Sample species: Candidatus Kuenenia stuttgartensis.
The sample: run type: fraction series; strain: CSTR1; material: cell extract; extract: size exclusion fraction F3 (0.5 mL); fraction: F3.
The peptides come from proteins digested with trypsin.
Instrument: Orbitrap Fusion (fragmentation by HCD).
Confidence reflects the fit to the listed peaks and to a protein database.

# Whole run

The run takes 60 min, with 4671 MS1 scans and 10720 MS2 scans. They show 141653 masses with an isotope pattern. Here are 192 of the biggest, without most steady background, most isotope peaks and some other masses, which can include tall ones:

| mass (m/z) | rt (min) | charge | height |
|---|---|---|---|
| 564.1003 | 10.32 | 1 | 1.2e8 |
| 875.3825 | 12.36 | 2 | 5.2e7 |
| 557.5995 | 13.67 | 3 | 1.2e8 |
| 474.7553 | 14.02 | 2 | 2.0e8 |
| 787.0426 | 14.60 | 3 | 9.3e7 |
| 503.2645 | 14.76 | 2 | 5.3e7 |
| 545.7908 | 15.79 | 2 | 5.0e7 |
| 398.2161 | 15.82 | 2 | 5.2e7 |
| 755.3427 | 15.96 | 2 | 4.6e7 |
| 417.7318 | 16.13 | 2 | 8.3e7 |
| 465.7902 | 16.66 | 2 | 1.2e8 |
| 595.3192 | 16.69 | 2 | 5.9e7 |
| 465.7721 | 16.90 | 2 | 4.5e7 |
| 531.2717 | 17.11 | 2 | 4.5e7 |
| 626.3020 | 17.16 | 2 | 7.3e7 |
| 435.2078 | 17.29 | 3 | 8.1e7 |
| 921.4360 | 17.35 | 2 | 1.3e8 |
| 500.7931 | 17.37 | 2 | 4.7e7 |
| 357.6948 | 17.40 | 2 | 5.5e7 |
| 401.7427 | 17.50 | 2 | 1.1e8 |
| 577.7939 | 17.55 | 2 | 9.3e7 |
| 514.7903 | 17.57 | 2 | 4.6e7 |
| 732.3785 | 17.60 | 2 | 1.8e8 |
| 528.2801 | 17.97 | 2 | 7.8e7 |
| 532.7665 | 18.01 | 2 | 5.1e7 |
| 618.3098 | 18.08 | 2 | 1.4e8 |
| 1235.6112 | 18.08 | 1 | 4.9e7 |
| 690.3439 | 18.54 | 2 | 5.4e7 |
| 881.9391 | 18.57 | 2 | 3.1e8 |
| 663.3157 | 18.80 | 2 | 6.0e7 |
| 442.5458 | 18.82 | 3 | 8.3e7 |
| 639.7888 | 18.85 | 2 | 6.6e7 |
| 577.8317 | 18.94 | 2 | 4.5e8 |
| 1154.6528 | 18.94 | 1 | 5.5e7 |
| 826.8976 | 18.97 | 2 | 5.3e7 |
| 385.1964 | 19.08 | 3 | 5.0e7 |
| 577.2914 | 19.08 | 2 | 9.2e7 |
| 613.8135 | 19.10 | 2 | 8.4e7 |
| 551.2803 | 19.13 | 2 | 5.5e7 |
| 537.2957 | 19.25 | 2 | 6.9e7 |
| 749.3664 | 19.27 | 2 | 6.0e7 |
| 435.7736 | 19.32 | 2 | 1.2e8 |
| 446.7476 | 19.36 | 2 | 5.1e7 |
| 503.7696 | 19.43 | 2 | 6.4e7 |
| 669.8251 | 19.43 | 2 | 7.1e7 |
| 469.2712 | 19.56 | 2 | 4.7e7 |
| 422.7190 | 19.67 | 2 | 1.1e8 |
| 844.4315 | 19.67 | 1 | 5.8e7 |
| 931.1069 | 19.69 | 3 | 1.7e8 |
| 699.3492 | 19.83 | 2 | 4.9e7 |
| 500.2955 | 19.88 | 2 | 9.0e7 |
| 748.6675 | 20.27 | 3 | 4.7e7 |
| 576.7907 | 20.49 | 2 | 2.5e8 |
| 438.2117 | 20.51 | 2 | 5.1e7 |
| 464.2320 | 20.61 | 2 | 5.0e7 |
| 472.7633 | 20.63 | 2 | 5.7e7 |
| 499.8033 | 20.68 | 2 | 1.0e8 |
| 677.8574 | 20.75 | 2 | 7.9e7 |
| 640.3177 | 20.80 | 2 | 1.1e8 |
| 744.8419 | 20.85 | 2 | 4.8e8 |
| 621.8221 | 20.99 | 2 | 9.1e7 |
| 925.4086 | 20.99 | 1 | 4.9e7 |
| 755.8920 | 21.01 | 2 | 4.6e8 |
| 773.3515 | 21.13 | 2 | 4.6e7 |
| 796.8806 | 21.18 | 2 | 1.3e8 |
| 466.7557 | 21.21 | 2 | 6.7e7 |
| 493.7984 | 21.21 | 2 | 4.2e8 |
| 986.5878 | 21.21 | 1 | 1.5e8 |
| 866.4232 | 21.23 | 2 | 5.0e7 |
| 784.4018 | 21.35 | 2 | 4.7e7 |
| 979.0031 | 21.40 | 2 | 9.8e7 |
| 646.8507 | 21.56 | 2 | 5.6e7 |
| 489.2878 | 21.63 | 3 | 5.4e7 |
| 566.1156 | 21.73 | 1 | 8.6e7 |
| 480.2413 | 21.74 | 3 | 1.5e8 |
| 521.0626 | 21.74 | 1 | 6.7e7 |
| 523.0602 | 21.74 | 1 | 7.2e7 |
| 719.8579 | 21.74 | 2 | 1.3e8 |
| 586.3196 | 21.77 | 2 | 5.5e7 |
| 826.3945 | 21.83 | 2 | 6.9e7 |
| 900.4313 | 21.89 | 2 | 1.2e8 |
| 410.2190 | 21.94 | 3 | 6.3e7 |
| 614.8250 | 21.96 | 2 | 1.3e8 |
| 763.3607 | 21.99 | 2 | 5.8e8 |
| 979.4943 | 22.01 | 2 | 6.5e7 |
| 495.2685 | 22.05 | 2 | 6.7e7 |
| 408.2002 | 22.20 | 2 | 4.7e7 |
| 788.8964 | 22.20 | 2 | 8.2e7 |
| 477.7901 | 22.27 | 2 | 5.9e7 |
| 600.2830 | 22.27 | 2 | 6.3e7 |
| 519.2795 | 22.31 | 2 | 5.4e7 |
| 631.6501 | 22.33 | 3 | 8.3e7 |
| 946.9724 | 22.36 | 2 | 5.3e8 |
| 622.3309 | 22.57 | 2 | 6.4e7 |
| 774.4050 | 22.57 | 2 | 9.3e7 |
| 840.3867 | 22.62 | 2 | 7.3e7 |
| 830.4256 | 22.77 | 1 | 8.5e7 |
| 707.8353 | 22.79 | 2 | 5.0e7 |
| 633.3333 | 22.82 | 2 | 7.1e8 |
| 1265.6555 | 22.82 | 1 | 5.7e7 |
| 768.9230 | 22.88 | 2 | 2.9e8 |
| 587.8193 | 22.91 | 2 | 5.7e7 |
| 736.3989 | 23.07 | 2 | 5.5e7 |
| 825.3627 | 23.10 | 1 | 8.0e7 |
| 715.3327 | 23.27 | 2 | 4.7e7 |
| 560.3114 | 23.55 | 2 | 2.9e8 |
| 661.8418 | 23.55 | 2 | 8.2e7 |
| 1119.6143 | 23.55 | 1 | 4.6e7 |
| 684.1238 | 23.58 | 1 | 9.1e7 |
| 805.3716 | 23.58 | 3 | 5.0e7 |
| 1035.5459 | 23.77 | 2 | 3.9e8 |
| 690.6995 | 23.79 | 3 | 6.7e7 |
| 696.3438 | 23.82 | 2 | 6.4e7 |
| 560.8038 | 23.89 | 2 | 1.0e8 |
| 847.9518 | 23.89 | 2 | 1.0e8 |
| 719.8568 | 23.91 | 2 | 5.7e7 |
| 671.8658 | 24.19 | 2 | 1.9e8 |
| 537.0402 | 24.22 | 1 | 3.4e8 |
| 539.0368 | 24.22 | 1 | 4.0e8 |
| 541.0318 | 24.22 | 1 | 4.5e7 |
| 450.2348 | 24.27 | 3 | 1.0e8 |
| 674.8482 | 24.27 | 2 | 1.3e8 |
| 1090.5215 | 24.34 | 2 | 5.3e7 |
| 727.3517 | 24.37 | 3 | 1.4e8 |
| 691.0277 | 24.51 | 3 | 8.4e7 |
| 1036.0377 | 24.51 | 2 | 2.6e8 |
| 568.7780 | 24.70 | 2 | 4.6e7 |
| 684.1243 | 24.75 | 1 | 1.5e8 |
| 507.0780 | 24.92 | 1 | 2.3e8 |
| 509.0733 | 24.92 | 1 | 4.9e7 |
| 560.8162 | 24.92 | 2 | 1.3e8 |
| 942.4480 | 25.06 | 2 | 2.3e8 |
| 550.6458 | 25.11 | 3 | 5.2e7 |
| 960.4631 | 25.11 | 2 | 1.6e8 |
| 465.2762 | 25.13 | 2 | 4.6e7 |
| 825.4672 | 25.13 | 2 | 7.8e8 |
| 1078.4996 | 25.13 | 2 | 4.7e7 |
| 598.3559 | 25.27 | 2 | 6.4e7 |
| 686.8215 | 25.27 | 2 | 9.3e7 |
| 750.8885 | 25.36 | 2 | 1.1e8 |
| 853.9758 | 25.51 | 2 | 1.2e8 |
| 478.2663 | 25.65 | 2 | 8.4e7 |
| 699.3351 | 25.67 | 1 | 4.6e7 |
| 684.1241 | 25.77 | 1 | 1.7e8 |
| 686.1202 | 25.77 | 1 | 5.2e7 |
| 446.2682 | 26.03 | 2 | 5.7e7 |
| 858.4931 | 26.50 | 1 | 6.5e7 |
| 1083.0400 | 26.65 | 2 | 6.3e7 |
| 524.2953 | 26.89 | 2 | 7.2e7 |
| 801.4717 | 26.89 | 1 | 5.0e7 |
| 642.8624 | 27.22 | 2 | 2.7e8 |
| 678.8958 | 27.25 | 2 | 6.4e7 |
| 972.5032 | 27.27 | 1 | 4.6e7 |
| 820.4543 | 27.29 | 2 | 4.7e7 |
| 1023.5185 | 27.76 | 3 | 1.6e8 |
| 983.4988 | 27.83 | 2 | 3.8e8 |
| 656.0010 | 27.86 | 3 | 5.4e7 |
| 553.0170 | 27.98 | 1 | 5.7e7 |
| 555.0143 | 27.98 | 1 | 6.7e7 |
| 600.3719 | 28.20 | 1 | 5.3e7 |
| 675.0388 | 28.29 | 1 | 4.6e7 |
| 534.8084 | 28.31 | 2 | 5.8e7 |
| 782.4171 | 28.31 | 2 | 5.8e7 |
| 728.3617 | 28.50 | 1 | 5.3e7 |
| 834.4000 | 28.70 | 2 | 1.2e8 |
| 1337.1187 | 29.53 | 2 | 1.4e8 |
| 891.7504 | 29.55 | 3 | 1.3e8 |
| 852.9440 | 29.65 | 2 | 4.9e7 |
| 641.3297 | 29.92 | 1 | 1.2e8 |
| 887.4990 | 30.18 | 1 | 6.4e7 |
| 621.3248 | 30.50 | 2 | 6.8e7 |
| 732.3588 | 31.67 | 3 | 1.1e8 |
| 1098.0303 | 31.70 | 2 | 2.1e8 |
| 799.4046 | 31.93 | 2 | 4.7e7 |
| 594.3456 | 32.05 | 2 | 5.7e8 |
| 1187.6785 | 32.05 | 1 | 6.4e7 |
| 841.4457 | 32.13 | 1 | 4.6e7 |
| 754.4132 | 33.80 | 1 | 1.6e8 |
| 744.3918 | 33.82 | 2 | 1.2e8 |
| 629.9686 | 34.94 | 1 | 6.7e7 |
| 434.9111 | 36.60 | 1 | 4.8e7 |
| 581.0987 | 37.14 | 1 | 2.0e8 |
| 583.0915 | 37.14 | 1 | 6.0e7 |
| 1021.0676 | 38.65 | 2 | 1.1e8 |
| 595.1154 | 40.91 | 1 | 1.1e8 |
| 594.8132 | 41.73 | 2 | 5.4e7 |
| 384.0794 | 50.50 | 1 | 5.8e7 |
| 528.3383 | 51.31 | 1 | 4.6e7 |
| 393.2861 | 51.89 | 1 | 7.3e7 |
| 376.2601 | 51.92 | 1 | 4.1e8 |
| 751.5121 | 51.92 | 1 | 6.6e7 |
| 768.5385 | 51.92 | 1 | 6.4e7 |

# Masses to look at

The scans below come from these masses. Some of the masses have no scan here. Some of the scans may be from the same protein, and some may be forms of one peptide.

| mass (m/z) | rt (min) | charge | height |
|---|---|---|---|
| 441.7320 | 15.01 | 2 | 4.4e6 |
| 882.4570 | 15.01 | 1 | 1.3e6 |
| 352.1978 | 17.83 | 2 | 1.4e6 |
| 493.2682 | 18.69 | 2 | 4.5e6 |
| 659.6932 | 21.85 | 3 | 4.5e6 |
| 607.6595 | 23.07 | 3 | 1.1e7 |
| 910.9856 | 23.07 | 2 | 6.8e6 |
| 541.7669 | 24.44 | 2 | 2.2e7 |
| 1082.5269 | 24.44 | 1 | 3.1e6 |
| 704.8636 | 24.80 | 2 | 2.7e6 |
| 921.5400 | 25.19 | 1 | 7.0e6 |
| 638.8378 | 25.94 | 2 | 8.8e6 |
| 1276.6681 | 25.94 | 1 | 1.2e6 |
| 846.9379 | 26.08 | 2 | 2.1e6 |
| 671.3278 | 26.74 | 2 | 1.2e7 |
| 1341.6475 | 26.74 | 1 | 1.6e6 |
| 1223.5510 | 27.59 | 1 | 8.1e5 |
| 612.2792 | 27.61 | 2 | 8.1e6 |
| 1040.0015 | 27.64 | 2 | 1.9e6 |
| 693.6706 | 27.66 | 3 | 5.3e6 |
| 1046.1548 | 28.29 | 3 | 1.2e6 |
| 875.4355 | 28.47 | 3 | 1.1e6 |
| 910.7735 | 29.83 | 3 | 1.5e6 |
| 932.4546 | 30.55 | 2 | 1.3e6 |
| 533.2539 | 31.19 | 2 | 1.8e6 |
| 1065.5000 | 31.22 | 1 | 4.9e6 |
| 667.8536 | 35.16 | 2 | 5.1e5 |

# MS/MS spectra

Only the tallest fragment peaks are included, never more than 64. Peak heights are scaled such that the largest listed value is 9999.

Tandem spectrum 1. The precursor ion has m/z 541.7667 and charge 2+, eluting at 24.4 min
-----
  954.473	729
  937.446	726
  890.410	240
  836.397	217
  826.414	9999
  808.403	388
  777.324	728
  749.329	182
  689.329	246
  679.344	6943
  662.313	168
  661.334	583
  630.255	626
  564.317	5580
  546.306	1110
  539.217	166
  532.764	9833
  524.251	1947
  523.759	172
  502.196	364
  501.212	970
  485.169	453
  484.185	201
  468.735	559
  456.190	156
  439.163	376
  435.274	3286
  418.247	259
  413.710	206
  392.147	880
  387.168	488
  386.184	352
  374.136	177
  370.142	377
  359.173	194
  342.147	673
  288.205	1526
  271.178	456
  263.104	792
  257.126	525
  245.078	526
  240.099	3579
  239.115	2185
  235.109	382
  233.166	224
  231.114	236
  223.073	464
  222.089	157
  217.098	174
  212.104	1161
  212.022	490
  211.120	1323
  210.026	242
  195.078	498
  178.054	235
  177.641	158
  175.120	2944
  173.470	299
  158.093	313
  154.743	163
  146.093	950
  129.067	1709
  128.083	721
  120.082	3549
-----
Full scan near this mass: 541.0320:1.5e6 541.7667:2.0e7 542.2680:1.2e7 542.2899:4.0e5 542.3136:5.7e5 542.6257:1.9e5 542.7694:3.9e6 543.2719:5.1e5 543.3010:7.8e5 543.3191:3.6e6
Ranking:
* QQFDEFLR, probability 99%
Source protein: Putative hydroxylamine oxidoreductase hao (hao_2, A0A2C9CG41, Kuenenia stuttgartiensis)
Peak labels:
y1 +R	175.120
y2 +L	288.205
y3 +F	435.274
y4 +E	564.317
y5 +D	679.344
y6 +F	826.414
y6++	413.710
y7 +Q	954.473
b2 +QQ	257.126
y1-NH3	158.093
y2-NH3	271.178
y3-NH3	418.247
y4-H2O	546.306
y5-H2O	661.334
y5-NH3	662.313
y6-H2O	808.403
y7-NH3	937.446
y7-H2O++	468.735
b2-H2O	239.115
b2-NH3	240.099
b3-H2O	386.184
b3-NH3	387.168
b4-H2O	501.212
b4-NH3	502.196
b5-H2O	630.255
b6-H2O	777.324
b7-H2O	890.410
p-H2O++	532.764
internal-FD-CO	235.109
internal-DE	245.078
internal-FD	263.104
internal-FDE-H2O	374.136
internal-FDE	392.147
internal-FDEF	539.217
imm. F	120.082

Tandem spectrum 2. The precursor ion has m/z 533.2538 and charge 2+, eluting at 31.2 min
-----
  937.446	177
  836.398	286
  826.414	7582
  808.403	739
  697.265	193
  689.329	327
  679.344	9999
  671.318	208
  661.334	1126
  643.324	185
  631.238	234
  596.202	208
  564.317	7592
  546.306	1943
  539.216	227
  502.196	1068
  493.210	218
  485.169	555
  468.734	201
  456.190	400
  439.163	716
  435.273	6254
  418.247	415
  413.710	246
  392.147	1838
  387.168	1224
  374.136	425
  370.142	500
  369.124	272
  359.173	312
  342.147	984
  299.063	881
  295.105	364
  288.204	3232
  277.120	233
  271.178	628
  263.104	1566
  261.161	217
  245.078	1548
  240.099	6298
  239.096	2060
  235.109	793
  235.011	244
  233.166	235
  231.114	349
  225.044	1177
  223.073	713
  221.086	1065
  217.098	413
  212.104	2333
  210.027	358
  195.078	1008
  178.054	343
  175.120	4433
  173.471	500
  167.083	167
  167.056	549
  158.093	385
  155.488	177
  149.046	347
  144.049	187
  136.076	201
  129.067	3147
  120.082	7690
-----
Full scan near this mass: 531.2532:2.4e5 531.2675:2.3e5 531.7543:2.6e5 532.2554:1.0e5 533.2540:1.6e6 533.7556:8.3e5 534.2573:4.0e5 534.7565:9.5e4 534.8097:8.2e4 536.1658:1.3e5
Compared with scan 1, the neutral mass is about 17.03 Da lighter. Shared peaks include scan 1's y1, y2, y3, y4, y5, y6 and y6++. Shifted by that mass: that scan's b2 to 240.099.
Ranking:
* [Gln->pyro-Glu]-QQFDEFLR, probability 99%
Source protein: Putative hydroxylamine oxidoreductase hao (hao_2, A0A2C9CG41, Kuenenia stuttgartiensis)
Peak labels:
y1 +R	175.120
y2 +L	288.204
y3 +F	435.273
y4 +E	564.317
y5 +D	679.344
y6 +F	826.414
y6++	413.710
b2 +[Gln->pyro-Glu]-QQ	240.099
b3 +F	387.168
b4 +D	502.196
b5 +E	631.238
y1-NH3	158.093
y2-NH3	271.178
y3-NH3	418.247
y4-H2O	546.306
y5-H2O	661.334
y6-H2O	808.403
y7-NH3	937.446
y7-H2O++	468.734
b2-NH3	223.073
b3-NH3	370.142
b4-NH3	485.169
a2	212.104
a3	359.173
internal-FL-CO	233.166
internal-FD-CO	235.109
internal-DE	245.078
internal-FL	261.161
internal-FD	263.104
internal-EF	277.120
internal-FDE-H2O	374.136
internal-FDE	392.147
internal-FDEF	539.216
imm. F	120.082

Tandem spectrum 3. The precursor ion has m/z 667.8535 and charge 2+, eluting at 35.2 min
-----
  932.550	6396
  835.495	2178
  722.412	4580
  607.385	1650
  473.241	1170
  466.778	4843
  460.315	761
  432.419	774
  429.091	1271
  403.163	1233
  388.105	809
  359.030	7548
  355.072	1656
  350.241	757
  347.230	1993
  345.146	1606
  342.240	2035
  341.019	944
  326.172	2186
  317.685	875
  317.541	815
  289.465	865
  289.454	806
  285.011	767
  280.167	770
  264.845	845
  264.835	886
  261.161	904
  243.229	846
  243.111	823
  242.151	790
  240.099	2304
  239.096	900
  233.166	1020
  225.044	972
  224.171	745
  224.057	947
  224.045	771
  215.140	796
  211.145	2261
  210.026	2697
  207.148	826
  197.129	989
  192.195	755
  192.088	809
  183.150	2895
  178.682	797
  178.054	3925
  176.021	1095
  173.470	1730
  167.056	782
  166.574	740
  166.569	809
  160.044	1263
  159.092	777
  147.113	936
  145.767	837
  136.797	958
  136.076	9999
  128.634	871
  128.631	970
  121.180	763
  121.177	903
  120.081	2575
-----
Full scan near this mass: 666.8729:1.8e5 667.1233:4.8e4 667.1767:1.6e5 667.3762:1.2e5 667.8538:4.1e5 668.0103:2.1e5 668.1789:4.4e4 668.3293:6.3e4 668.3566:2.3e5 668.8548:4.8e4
Ranking:
* [Gln->pyro-Glu]-QQYPIDFISLK, probability 99%
Source protein: Uncharacterized protein (KsCSTR_20140, Q1Q2P7, Kuenenia stuttgartiensis)
Peak labels:
y1 +K	147.113
y3 +SL	347.230
y4 +I	460.315
y5 +F	607.385
y6 +D	722.412
y7 +I	835.495
y8 +P	932.550
y8++	466.778
b2 +[Gln->pyro-Glu]-QQ	240.099
b3 +Y	403.163
internal-PID	326.172
internal-PIDF	473.241
imm. F	120.081
imm. Y	136.076

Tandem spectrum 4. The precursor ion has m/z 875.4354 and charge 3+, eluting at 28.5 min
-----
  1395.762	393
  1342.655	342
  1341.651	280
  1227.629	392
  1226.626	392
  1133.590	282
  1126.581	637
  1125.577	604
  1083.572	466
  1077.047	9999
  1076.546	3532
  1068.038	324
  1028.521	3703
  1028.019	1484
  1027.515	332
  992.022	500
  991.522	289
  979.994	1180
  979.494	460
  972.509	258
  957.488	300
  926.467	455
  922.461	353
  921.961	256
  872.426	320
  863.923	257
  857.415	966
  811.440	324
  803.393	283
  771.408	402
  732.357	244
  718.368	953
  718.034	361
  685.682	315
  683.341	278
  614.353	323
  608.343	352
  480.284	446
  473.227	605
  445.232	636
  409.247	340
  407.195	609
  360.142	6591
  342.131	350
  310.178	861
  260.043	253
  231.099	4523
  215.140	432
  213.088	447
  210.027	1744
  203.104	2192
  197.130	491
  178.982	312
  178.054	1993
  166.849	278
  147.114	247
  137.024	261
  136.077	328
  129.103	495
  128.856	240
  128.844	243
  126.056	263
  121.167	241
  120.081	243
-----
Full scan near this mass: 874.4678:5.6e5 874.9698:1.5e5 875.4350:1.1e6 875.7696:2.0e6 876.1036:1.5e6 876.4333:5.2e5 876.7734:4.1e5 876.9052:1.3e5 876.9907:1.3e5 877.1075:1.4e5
Ranking:
* TEEIPPPDLYKDTPAWYQAVYK, probability 99%
Source protein: Putative hydroxylamine oxidoreductase hao (hao_2, A0A2C9CG41, Kuenenia stuttgartiensis)
Peak labels:
y1 +K	147.114
y2 +Y	310.178
y3 +V	409.247
y4 +A	480.284
y5 +Q	608.343
y6 +Y	771.408
y7 +W	957.488
y8 +A	1028.521
y9 +P	1125.577
y10 +T	1226.626
y11 +D	1341.651
y16++	979.494
y17++ +P	1028.019
y18++ +P	1076.546
b2 +TE	231.099
b3 +E	360.142
b4 +I	473.227
y1-H2O	129.103
y15-H2O++	921.961
y15-NH3++	922.461
y18-NH3++	1068.038
b2-H2O	213.088
b3-H2O	342.131
a2	203.104
a4	445.232
internal-YKD	407.195
internal-PPPDLY	683.341
internal-PDLYKD	732.357
imm. Y	136.077
y9 isotope	1126.581
y10 isotope	1227.629
y11 isotope	1342.655

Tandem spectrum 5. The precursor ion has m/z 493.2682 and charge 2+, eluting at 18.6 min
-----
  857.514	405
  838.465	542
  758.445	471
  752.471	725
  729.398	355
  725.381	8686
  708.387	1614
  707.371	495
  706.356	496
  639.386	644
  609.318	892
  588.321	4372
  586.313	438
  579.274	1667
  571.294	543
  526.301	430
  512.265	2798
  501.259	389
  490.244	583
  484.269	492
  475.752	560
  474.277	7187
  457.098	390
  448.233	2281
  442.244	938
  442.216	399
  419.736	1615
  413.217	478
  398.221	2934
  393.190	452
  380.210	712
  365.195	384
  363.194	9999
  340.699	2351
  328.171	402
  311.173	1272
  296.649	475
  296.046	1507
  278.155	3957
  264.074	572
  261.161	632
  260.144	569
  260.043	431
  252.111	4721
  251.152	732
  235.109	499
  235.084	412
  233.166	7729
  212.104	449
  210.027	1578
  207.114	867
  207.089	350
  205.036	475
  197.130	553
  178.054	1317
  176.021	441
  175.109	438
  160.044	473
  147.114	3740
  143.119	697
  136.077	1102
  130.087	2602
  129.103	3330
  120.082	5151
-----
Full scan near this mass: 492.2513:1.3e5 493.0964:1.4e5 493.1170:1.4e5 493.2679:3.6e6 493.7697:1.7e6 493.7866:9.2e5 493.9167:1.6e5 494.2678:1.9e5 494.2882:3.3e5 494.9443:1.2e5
Ranking:
* FIHNPVMK, probability 99%
Source protein: Putative hydroxylamine oxidoreductase hao (hao_2, A0A2C9CG41, Kuenenia stuttgartiensis)
Peak labels:
y1 +K	147.114
y2 +M	278.155
y4 +PV	474.277
y5 +N	588.321
y6 +H	725.381
y6++	363.194
y7 +I	838.465
y7++	419.736
b2 +FI	261.161
b3 +H	398.221
b4 +N	512.265
b5 +P	609.318
b6 +V	708.387
y1-H2O	129.103
y1-NH3	130.087
y2-H2O	260.144
y5-NH3	571.294
b3-H2O	380.210
b5-NH3++	296.649
a2	233.166
p-H2O++	484.269
internal-PV	197.130
internal-NP	212.104
internal-IH	251.152
internal-HN	252.111
internal-NPV	311.173
internal-PVM	328.171
internal-IHN	365.195
internal-NPVM	442.216
internal-HNPV	448.233
imm. F	120.082

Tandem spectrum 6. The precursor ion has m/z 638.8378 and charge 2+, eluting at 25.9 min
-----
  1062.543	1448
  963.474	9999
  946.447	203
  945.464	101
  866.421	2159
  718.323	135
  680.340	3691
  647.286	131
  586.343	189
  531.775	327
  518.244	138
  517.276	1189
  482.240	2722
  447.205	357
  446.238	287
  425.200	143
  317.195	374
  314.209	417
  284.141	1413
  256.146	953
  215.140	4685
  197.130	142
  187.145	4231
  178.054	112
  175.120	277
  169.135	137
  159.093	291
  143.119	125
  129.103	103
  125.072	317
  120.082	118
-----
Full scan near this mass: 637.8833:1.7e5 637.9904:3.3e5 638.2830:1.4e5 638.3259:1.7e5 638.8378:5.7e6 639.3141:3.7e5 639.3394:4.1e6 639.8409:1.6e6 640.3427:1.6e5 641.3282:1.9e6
Ranking:
* TIVPWYAEAAR, probability 99%
Source protein: Putative hydroxylamine oxidoreductase hao (hao_2, A0A2C9CG41, Kuenenia stuttgartiensis)
Peak labels:
y1 +R	175.120
y3 +AA	317.195
y4 +E	446.238
y5 +A	517.276
y6 +Y	680.340
y7 +W	866.421
y8 +P	963.474
y8++	482.240
y9 +V	1062.543
y9++	531.775
b2 +TI	215.140
b3 +V	314.209
y7-NH3++	425.200
y8-H2O	945.464
y8-NH3	946.447
b2-H2O	197.130
a2	187.145
internal-PW-CO	256.146
internal-PW	284.141
internal-PWY	447.205
internal-PWYA	518.244
internal-PWYAE	647.286
internal-PWYAEA	718.323
imm. W	159.093

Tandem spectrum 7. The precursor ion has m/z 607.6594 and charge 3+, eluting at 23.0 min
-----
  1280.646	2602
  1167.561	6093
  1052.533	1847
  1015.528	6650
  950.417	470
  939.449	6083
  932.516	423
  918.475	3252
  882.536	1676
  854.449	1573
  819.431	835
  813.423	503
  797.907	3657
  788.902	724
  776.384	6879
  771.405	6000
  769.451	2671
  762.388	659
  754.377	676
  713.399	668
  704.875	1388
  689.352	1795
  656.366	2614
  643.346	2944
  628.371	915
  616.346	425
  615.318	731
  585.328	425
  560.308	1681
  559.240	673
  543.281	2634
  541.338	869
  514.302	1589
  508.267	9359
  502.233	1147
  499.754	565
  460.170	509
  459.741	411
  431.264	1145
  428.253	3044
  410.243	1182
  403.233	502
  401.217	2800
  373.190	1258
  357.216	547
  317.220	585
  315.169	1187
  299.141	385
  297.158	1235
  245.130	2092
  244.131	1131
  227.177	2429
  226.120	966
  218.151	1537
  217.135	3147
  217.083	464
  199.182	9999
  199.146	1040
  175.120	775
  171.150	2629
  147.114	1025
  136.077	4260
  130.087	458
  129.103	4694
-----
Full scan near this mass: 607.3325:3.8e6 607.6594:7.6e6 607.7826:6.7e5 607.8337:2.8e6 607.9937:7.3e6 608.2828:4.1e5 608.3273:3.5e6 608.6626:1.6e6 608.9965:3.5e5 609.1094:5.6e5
Ranking:
* IIADKIDIYSEENVAK, probability 99%
Source protein: Putative hydroxylamine oxidoreductase hao (hao_2, A0A2C9CG41, Kuenenia stuttgartiensis)
Peak labels:
y1 +K	147.114
y2 +A	218.151
y3 +V	317.220
y4 +N	431.264
y5 +E	560.308
y6 +E	689.352
y7 +S	776.384
y8 +Y	939.449
y9 +I	1052.533
y10 +D	1167.561
y11 +I	1280.646
y12++ +K	704.875
y13++ +D	762.388
y14++ +A	797.907
y15++ +I	854.449
b2 +II	227.177
b5 +ADK	541.338
b7 +ID	769.451
b8 +I	882.536
y1-H2O	129.103
y1-NH3	130.087
y5-NH3	543.281
y14-H2O++	788.902
b9-H2O++	514.302
a2	199.182
internal-SE	217.083
internal-DK	244.131
internal-ADK	315.169
internal-DKI	357.216
internal-IADK	428.253
internal-SEEN	460.170
imm. Y	136.077

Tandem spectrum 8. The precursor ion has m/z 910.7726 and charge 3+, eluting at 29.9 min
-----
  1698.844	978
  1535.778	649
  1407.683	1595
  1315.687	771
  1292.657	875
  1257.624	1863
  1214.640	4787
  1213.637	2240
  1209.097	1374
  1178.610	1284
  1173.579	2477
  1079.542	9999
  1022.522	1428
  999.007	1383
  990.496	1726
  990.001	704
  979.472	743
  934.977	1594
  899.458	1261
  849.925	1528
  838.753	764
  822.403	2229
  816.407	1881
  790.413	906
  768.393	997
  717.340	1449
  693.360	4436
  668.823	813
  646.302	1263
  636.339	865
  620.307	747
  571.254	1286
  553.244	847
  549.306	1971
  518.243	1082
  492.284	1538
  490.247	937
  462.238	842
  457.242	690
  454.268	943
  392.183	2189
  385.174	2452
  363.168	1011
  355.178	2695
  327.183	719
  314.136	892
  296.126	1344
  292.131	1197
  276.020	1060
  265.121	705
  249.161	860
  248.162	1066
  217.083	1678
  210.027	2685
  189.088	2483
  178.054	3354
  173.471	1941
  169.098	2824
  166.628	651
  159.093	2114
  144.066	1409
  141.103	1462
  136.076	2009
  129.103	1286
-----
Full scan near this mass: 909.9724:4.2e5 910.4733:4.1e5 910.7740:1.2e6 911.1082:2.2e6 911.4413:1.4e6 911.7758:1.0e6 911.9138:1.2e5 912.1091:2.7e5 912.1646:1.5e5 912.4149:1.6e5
Ranking:
* DTPAWYQAVYKDNVGLSEGSGPFTK, probability 99%
Source protein: Putative hydroxylamine oxidoreductase hao (hao_2, A0A2C9CG41, Kuenenia stuttgartiensis)
Peak labels:
y2 +TK	248.162
y4 +PF	492.284
y5 +G	549.306
y6 +S	636.339
y7 +G	693.360
y8 +E	822.403
y10 +LS	1022.522
y11 +G	1079.542
y12 +V	1178.610
y13 +N	1292.657
y14 +D	1407.683
y15 +K	1535.778
y15++	768.393
y16 +Y	1698.844
y16++	849.925
y17++ +V	899.458
y18++ +A	934.977
y19++ +Q	999.007
y21++ +WY	1173.579
y22++ +A	1209.097
y23++ +P	1257.624
y23+++	838.753
b2 +DT	217.083
b3 +P	314.136
b4 +A	385.174
b5 +W	571.254
y1-H2O	129.103
y19-H2O++	990.001
y19-NH3++	990.496
b3-H2O	296.126
b5-H2O	553.244
a2	189.088
internal-PA-CO	141.103
internal-PA	169.098
internal-YQ	292.131
internal-PAW	355.178
internal-YQA	363.168
internal-KDNV	457.242
internal-YQAV	462.238
internal-PAWY	518.243
internal-PAWYQ	646.302
internal-PAWYQA	717.340
imm. Y	136.076
imm. W	159.093

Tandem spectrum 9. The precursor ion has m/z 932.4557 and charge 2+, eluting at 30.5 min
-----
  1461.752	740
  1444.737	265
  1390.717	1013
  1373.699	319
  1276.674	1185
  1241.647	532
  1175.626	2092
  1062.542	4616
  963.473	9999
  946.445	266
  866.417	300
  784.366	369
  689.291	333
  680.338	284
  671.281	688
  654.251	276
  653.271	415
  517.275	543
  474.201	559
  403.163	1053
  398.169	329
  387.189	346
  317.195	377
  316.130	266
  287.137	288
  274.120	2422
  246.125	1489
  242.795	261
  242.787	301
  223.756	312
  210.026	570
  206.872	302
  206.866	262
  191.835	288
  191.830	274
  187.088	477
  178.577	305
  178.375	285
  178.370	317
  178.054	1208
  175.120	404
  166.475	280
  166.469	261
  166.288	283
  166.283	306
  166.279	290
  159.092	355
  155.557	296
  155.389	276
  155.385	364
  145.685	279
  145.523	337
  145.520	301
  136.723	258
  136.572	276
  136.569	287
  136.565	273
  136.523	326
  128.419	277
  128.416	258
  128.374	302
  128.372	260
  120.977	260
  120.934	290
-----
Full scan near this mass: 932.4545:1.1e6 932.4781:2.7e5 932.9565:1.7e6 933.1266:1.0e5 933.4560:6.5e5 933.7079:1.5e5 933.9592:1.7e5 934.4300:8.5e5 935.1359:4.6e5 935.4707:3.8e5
Against scan 6, the neutral mass is about 587.24 Da heavier. The peaks in common include scan 6's y1, y3, y5, y6, y7, y8 and y9.
Ranking:
* SWEANTIVPWYAEAAR, probability 99%
Source protein: Putative hydroxylamine oxidoreductase hao (hao_2, A0A2C9CG41, Kuenenia stuttgartiensis)
Peak labels:
y1 +R	175.120
y3 +AA	317.195
y5 +AE	517.275
y6 +Y	680.338
y7 +W	866.417
y8 +P	963.473
y9 +V	1062.542
y10 +I	1175.626
y11 +T	1276.674
y12 +N	1390.717
y13 +A	1461.752
b2 +SW	274.120
b3 +E	403.163
b4 +A	474.201
b6 +NT	689.291
y8-NH3	946.445
y12-NH3	1373.699
y13-NH3	1444.737
b6-H2O	671.281
b7-H2O	784.366
a2	246.125
internal-ANT	287.137
internal-WE	316.130
imm. W	159.092

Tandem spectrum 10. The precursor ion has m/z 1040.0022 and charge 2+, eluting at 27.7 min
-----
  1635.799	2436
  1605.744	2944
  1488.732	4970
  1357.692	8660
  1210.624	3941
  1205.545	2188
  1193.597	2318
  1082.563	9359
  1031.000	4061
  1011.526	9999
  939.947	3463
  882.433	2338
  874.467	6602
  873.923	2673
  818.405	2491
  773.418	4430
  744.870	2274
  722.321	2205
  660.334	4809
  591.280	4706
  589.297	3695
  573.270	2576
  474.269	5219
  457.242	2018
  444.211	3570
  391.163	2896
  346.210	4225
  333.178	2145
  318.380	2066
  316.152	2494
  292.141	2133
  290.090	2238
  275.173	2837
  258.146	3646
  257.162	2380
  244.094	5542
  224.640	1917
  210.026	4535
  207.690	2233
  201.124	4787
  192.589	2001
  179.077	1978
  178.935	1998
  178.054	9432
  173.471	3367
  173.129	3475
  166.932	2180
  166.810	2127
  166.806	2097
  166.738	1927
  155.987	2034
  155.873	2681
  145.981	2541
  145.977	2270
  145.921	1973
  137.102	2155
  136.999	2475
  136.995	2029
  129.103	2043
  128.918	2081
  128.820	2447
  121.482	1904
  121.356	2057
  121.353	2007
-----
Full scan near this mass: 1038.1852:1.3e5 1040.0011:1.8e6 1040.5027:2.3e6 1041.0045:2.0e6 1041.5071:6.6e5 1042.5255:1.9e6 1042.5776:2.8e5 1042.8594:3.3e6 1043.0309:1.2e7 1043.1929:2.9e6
Ranking:
* SLDQFMFQAHTLADQAQK, probability 99%
Source protein: Putative hydroxylamine oxidoreductase hao (hao_2, A0A2C9CG41, Kuenenia stuttgartiensis)
Peak labels:
y2 +QK	275.173
y3 +A	346.210
y4 +Q	474.269
y5 +D	589.297
y6 +A	660.334
y7 +L	773.418
y8 +T	874.467
y9 +H	1011.526
y10 +A	1082.563
y11 +Q	1210.624
y12 +F	1357.692
y13 +M	1488.732
y13++	744.870
y14 +F	1635.799
y14++	818.405
y15++ +Q	882.433
y16++ +D	939.947
b2 +SL	201.124
b3 +D	316.152
b4 +Q	444.211
b5 +F	591.280
b6 +M	722.321
b10	1205.545
b14	1605.744
y1-H2O	129.103
y2-H2O	257.162
y2-NH3	258.146
y4-NH3	457.242
y11-NH3	1193.597
y15-NH3++	873.923
b5-H2O	573.270
a2	173.129
p-H2O++	1031.000
internal-DQ	244.094
internal-DQF	391.163

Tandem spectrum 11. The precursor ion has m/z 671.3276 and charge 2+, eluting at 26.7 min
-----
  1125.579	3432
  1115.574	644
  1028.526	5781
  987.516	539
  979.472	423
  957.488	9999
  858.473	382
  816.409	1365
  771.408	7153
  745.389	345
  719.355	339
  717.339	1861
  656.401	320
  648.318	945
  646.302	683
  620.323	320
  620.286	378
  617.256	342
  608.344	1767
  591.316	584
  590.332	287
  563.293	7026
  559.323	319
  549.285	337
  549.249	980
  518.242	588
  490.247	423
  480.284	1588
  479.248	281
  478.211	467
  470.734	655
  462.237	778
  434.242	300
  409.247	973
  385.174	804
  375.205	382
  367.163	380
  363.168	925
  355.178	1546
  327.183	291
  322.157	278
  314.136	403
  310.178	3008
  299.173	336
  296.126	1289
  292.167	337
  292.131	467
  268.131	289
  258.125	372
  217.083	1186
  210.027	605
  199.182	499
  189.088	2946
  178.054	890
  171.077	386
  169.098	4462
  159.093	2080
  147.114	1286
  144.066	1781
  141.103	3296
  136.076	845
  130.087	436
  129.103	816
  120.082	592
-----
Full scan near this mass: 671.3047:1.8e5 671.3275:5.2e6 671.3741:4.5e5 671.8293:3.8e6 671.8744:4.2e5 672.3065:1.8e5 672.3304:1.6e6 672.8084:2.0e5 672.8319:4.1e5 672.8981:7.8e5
Compared with scan 4, this peptide measures about 1282.64 Da lighter. Shared peaks include scan 4's y2, y3, y4, y5, y6, y7, y8 and y9.
Ranking:
* DTPAWYQAVYK, probability 99%
Source protein: Putative hydroxylamine oxidoreductase hao (hao_2, A0A2C9CG41, Kuenenia stuttgartiensis)
Peak labels:
y1 +K	147.114
y2 +Y	310.178
y3 +V	409.247
y4 +A	480.284
y5 +Q	608.344
y6 +Y	771.408
y7 +W	957.488
y7++	479.248
y8 +A	1028.526
y9 +P	1125.579
y9++	563.293
b2 +DT	217.083
b3 +P	314.136
b4 +A	385.174
y1-H2O	129.103
y1-NH3	130.087
y2-H2O	292.167
y5-NH3	591.316
y7-NH3++	470.734
b3-H2O	296.126
b4-H2O	367.163
a2	189.088
internal-PA-CO	141.103
internal-PA	169.098
internal-AW	258.125
internal-YQ	292.131
internal-QAV	299.173
internal-PAW	355.178
internal-YQA	363.168
internal-YQAV	462.237
internal-WYQ	478.211
internal-PAWY	518.242
internal-AWYQ	549.249
internal-PAWYQ	646.302
internal-PAWYQA	717.339
imm. Y	136.076
imm. W	159.093

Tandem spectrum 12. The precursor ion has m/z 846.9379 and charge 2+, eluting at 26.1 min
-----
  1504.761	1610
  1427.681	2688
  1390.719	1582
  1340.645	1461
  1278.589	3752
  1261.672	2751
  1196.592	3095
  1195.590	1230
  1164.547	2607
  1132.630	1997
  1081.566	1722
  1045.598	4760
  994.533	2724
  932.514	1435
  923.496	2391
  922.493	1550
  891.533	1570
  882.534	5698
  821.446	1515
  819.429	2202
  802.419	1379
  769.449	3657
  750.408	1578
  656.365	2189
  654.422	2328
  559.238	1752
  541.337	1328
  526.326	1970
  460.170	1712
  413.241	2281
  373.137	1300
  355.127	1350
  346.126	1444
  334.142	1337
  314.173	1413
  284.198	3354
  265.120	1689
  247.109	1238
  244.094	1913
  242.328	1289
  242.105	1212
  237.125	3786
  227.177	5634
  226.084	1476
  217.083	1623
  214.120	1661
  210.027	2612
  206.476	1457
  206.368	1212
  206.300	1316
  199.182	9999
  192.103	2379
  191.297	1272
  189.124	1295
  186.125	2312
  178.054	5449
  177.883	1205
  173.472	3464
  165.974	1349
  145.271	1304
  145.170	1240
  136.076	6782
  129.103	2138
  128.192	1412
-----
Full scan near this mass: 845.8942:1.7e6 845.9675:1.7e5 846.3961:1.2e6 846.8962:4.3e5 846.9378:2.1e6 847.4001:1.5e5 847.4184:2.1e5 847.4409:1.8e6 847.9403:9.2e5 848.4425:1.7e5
Relative to scan 7, this peptide measures about 128.10 Da lighter. Recurring here: scan 7's b2, b5, b7 and b8. Moved by the same mass: scan 7's y3 to 189.124 (y2 here).
Ranking:
* IIADKIDIYSEENVA, probability 99%
Source protein: Putative hydroxylamine oxidoreductase hao (hao_2, A0A2C9CG41, Kuenenia stuttgartiensis)
Peak labels:
y2 +VA	189.124
b2 +II	227.177
b4 +AD	413.241
b5 +K	541.337
b6 +I	654.422
b7 +D	769.449
b8 +I	882.534
b9 +Y	1045.598
b10 +S	1132.630
b11 +E	1261.672
b12 +E	1390.719
b13 +N	1504.761
b14++ +V	802.419
a2	199.182
internal-SEE	346.126
internal-EEN-H2O	355.127
internal-EEN	373.137
internal-SEEN	460.170
imm. Y	136.076

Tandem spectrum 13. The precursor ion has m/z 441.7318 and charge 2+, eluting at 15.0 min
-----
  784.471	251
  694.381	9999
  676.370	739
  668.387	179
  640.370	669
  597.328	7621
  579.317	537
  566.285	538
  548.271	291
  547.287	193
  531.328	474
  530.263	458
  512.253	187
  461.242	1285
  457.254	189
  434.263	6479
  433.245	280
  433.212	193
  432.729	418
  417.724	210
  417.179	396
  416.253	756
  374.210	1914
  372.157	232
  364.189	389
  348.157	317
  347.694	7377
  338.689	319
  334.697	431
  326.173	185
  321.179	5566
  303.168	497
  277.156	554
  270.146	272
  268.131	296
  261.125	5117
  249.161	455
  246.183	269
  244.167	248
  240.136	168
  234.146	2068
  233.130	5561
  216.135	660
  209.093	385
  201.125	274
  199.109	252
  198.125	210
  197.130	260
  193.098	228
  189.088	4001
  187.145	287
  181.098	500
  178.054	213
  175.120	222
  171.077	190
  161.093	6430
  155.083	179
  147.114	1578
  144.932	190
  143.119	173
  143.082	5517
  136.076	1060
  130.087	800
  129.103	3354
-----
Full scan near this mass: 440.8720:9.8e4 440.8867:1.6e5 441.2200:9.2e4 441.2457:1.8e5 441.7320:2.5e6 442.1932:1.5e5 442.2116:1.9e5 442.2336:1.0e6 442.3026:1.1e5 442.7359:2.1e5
Ranking:
* STPYLSSK, probability 99%
Source protein: Putative hydroxylamine oxidoreductase hao (hao_2, A0A2C9CG41, Kuenenia stuttgartiensis)
Peak labels:
y1 +K	147.114
y2 +S	234.146
y3 +S	321.179
y4 +L	434.263
y5 +Y	597.328
y6 +P	694.381
y6++	347.694
b2 +ST	189.088
y1-H2O	129.103
y1-NH3	130.087
y2-H2O	216.135
y3-H2O	303.168
y4-H2O	416.253
y5-H2O	579.317
y6-H2O	676.370
y6-H2O++	338.689
b2-H2O	171.077
b3-H2O	268.131
a2	161.093
p-H2O++	432.729
internal-TP-H2O	181.098
internal-TP	199.109
internal-LS	201.125
internal-PY-CO	233.130
internal-YL-CO	249.161
internal-PY	261.125
internal-YL	277.156
internal-YLS	364.189
internal-PYL	374.210
internal-PYLS	461.242
internal-PYLSS	548.271
imm. Y	136.076

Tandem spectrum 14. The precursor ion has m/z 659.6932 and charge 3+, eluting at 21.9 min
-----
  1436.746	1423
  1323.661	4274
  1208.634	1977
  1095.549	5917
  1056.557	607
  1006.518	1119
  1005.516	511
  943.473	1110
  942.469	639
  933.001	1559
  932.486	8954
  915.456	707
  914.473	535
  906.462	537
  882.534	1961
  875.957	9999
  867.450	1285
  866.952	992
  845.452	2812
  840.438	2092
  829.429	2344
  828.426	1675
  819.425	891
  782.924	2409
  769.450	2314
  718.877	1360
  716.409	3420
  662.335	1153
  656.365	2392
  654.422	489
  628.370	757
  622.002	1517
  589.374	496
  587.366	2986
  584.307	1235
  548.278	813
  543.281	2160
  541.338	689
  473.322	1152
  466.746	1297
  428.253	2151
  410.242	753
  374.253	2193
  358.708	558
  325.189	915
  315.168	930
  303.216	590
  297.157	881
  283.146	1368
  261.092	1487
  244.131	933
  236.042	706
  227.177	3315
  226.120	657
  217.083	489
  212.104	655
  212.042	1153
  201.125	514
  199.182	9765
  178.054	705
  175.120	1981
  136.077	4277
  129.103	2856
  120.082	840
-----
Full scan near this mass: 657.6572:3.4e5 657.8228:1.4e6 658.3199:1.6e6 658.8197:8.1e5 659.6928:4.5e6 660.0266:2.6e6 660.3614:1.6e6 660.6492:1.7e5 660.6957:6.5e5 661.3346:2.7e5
Compared with scan 7, this peptide measures about 156.10 Da heavier. The peaks in common include scan 7's b2, b5, b7 and b8. Shifted by that mass: that scan's y1 to 303.216 (y2 here), y2 to 374.253 (y3 here), y3 to 473.322 (y4 here), y4 to 587.366 (y5 here), y5 to 716.409 (y6 here).
Ranking:
* IIADKIDIYSEENVAKR, probability 99%
Source protein: Putative hydroxylamine oxidoreductase hao (hao_2, A0A2C9CG41, Kuenenia stuttgartiensis)
Peak labels:
y1 +R	175.120
y2 +K	303.216
y3 +A	374.253
y4 +V	473.322
y5 +N	587.366
y6 +E	716.409
y6++	358.708
y7 +E	845.452
y8 +S	932.486
y8++	466.746
y9 +Y	1095.549
y9++	548.278
y10 +I	1208.634
y11 +D	1323.661
y11++	662.335
y12 +I	1436.746
y12++	718.877
y13++ +K	782.924
y14++ +D	840.438
y15++ +A	875.957
y15+++	584.307
y16+++ +I	622.002
b2 +II	227.177
b5 +ADK	541.338
b6 +I	654.422
b7 +D	769.450
b8 +I	882.534
y7-NH3	828.426
y8-H2O	914.473
y8-NH3	915.456
y15-H2O++	866.952
y15-NH3++	867.450
b15-NH3++	829.429
a2	199.182
internal-SE	217.083
internal-DK	244.131
internal-ADK	315.168
internal-IADK	428.253
imm. Y	136.077

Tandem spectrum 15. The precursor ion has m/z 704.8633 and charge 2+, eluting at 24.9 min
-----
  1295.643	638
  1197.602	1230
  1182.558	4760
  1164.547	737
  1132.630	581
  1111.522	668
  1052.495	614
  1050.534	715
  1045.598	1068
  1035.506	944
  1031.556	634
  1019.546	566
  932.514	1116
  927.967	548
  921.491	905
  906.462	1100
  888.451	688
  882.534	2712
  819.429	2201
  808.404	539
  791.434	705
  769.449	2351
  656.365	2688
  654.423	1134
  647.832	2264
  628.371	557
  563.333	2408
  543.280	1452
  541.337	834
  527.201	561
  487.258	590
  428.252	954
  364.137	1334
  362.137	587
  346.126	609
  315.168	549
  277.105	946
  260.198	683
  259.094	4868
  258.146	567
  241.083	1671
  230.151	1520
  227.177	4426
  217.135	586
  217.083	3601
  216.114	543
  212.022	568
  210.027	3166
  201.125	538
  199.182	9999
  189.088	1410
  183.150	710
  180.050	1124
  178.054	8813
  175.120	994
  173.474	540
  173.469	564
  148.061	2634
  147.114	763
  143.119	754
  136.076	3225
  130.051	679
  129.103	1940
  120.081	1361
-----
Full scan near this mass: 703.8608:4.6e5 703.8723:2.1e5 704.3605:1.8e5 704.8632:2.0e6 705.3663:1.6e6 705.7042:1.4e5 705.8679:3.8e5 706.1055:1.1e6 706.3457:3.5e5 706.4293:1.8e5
Compared with scan 12, the neutral mass is about 284.15 Da lighter. Shared peaks include that scan's b2, b5, b6, b7, b8, b9 and b10.
Ranking:
* IIADKIDIYSEE, probability 99%
Source protein: Putative hydroxylamine oxidoreductase hao (hao_2, A0A2C9CG41, Kuenenia stuttgartiensis)
Peak labels:
y1 +E	148.061
y2 +E	277.105
y3 +S	364.137
y4 +Y	527.201
y9	1111.522
y10 +A	1182.558
y11 +I	1295.643
b2 +II	227.177
b5 +ADK	541.337
b6 +I	654.423
b7 +D	769.449
b8 +I	882.534
b9 +Y	1045.598
b10 +S	1132.630
y1-H2O	130.051
y2-H2O	259.094
y3-H2O	346.126
y10-H2O	1164.547
a2	199.182
internal-SE-CO	189.088
internal-SE	217.083
internal-ADK	315.168
internal-IADK	428.252
imm. Y	136.076

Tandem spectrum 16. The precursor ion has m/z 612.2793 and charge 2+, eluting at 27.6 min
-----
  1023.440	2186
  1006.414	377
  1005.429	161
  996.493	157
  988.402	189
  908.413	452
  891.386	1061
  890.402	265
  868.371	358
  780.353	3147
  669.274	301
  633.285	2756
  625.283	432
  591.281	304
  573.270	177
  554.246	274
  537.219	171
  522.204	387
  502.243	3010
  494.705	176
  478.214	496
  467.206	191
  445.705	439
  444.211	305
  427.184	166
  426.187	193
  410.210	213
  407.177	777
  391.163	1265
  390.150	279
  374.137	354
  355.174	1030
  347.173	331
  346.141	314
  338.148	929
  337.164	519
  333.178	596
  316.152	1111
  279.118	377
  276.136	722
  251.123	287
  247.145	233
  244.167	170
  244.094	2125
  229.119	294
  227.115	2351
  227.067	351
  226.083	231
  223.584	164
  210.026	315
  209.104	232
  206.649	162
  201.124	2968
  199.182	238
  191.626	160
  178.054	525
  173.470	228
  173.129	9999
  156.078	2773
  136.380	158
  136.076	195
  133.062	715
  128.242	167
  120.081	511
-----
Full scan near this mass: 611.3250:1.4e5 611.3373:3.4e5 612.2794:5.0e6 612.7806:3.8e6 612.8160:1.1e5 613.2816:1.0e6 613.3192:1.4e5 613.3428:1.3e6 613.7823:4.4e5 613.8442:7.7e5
Compared with scan 10, this peptide measures about 855.45 Da lighter. The two peak together, so the shorter may have broken off the longer in the ion source. Recurring here: that scan's b2, b3, b4 and b5. Shifted by that mass: that scan's y9 to 156.078 (y1 here), y10 to 227.115 (y2 here), y11 to 355.174 (y3 here), y12 to 502.243 (y4 here), y13 to 633.285 (y5 here).
Ranking:
* SLDQFMFQAH, probability 99%
Source protein: Putative hydroxylamine oxidoreductase hao (hao_2, A0A2C9CG41, Kuenenia stuttgartiensis)
Peak labels:
y1 +H	156.078
y2 +A	227.115
y3 +Q	355.174
y4 +F	502.243
y5 +M	633.285
y6 +F	780.353
y7 +Q	908.413
y8 +D	1023.440
b2 +SL	201.124
b3 +D	316.152
b4 +Q	444.211
b5 +F	591.281
y2-H2O	209.104
y3-H2O	337.164
y3-NH3	338.148
y7-NH3	891.386
y8-H2O	1005.429
y8-NH3	1006.414
b4-NH3	427.184
b5-H2O	573.270
a2	173.129
internal-LD	229.119
internal-DQ	244.094
internal-FM-CO	251.123
internal-QF	276.136
internal-FM	279.118
internal-FQA	347.173
internal-DQF	391.163
internal-QFM	407.177
internal-FMF	426.187
internal-MFQA	478.214
internal-DQFM	522.204
internal-QFMF	554.246
imm. F	120.081

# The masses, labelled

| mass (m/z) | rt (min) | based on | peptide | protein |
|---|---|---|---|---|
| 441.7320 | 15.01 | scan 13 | STPYLSSK | Putative hydroxylamine oxidoreductase hao (A0A2C9CG41) |
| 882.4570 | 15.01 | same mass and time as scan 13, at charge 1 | STPYLSSK | Putative hydroxylamine oxidoreductase hao (A0A2C9CG41) |
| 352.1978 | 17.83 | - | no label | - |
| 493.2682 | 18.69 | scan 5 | FIHNPVMK | Putative hydroxylamine oxidoreductase hao (A0A2C9CG41) |
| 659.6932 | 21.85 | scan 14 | IIADKIDIYSEENVAKR | Putative hydroxylamine oxidoreductase hao (A0A2C9CG41) |
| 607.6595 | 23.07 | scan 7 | IIADKIDIYSEENVAK | Putative hydroxylamine oxidoreductase hao (A0A2C9CG41) |
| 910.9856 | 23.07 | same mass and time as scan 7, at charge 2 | IIADKIDIYSEENVAK | Putative hydroxylamine oxidoreductase hao (A0A2C9CG41) |
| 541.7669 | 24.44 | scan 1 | QQFDEFLR | Putative hydroxylamine oxidoreductase hao (A0A2C9CG41) |
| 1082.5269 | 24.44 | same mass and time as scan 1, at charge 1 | QQFDEFLR | Putative hydroxylamine oxidoreductase hao (A0A2C9CG41) |
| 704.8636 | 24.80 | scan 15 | IIADKIDIYSEE | Putative hydroxylamine oxidoreductase hao (A0A2C9CG41) |
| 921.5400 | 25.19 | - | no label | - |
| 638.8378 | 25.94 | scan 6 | TIVPWYAEAAR | Putative hydroxylamine oxidoreductase hao (A0A2C9CG41) |
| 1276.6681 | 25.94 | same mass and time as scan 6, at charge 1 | TIVPWYAEAAR | Putative hydroxylamine oxidoreductase hao (A0A2C9CG41) |
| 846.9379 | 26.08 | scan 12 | IIADKIDIYSEENVA | Putative hydroxylamine oxidoreductase hao (A0A2C9CG41) |
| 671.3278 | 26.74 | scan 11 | DTPAWYQAVYK | Putative hydroxylamine oxidoreductase hao (A0A2C9CG41) |
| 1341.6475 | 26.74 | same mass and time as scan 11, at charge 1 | DTPAWYQAVYK | Putative hydroxylamine oxidoreductase hao (A0A2C9CG41) |
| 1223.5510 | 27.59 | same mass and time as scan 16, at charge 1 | SLDQFMFQAH | Putative hydroxylamine oxidoreductase hao (A0A2C9CG41) |
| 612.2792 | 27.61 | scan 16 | SLDQFMFQAH | Putative hydroxylamine oxidoreductase hao (A0A2C9CG41) |
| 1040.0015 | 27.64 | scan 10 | SLDQFMFQAHTLADQAQK | Putative hydroxylamine oxidoreductase hao (A0A2C9CG41) |
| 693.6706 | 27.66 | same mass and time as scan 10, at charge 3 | SLDQFMFQAHTLADQAQK | Putative hydroxylamine oxidoreductase hao (A0A2C9CG41) |
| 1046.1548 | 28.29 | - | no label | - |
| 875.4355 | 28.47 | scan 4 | TEEIPPPDLYKDTPAWYQAVYK | Putative hydroxylamine oxidoreductase hao (A0A2C9CG41) |
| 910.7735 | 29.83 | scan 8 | DTPAWYQAVYKDNVGLSEGSGPFTK | Putative hydroxylamine oxidoreductase hao (A0A2C9CG41) |
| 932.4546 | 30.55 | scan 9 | SWEANTIVPWYAEAAR | Putative hydroxylamine oxidoreductase hao (A0A2C9CG41) |
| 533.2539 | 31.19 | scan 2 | [Gln->pyro-Glu]-QQFDEFLR | Putative hydroxylamine oxidoreductase hao (A0A2C9CG41) |
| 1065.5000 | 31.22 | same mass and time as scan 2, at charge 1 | [Gln->pyro-Glu]-QQFDEFLR | Putative hydroxylamine oxidoreductase hao (A0A2C9CG41) |
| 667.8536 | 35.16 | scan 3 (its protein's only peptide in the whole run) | [Gln->pyro-Glu]-QQYPIDFISLK | Uncharacterized protein (Q1Q2P7) (rests on one peptide) |

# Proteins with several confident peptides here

- Scans 1, 2, 4, 5, 6, 7, 8, 9, 10, 11, 12, 13, 14, 15 and 16: 14 peptides of Putative hydroxylamine oxidoreductase hao (hao_2, A0A2C9CG41, Kuenenia stuttgartiensis). These scans cover residues 36-71, 133-140, 183-190, 202-217, 320-327, 355-371 and 393-410 of its 545 residues.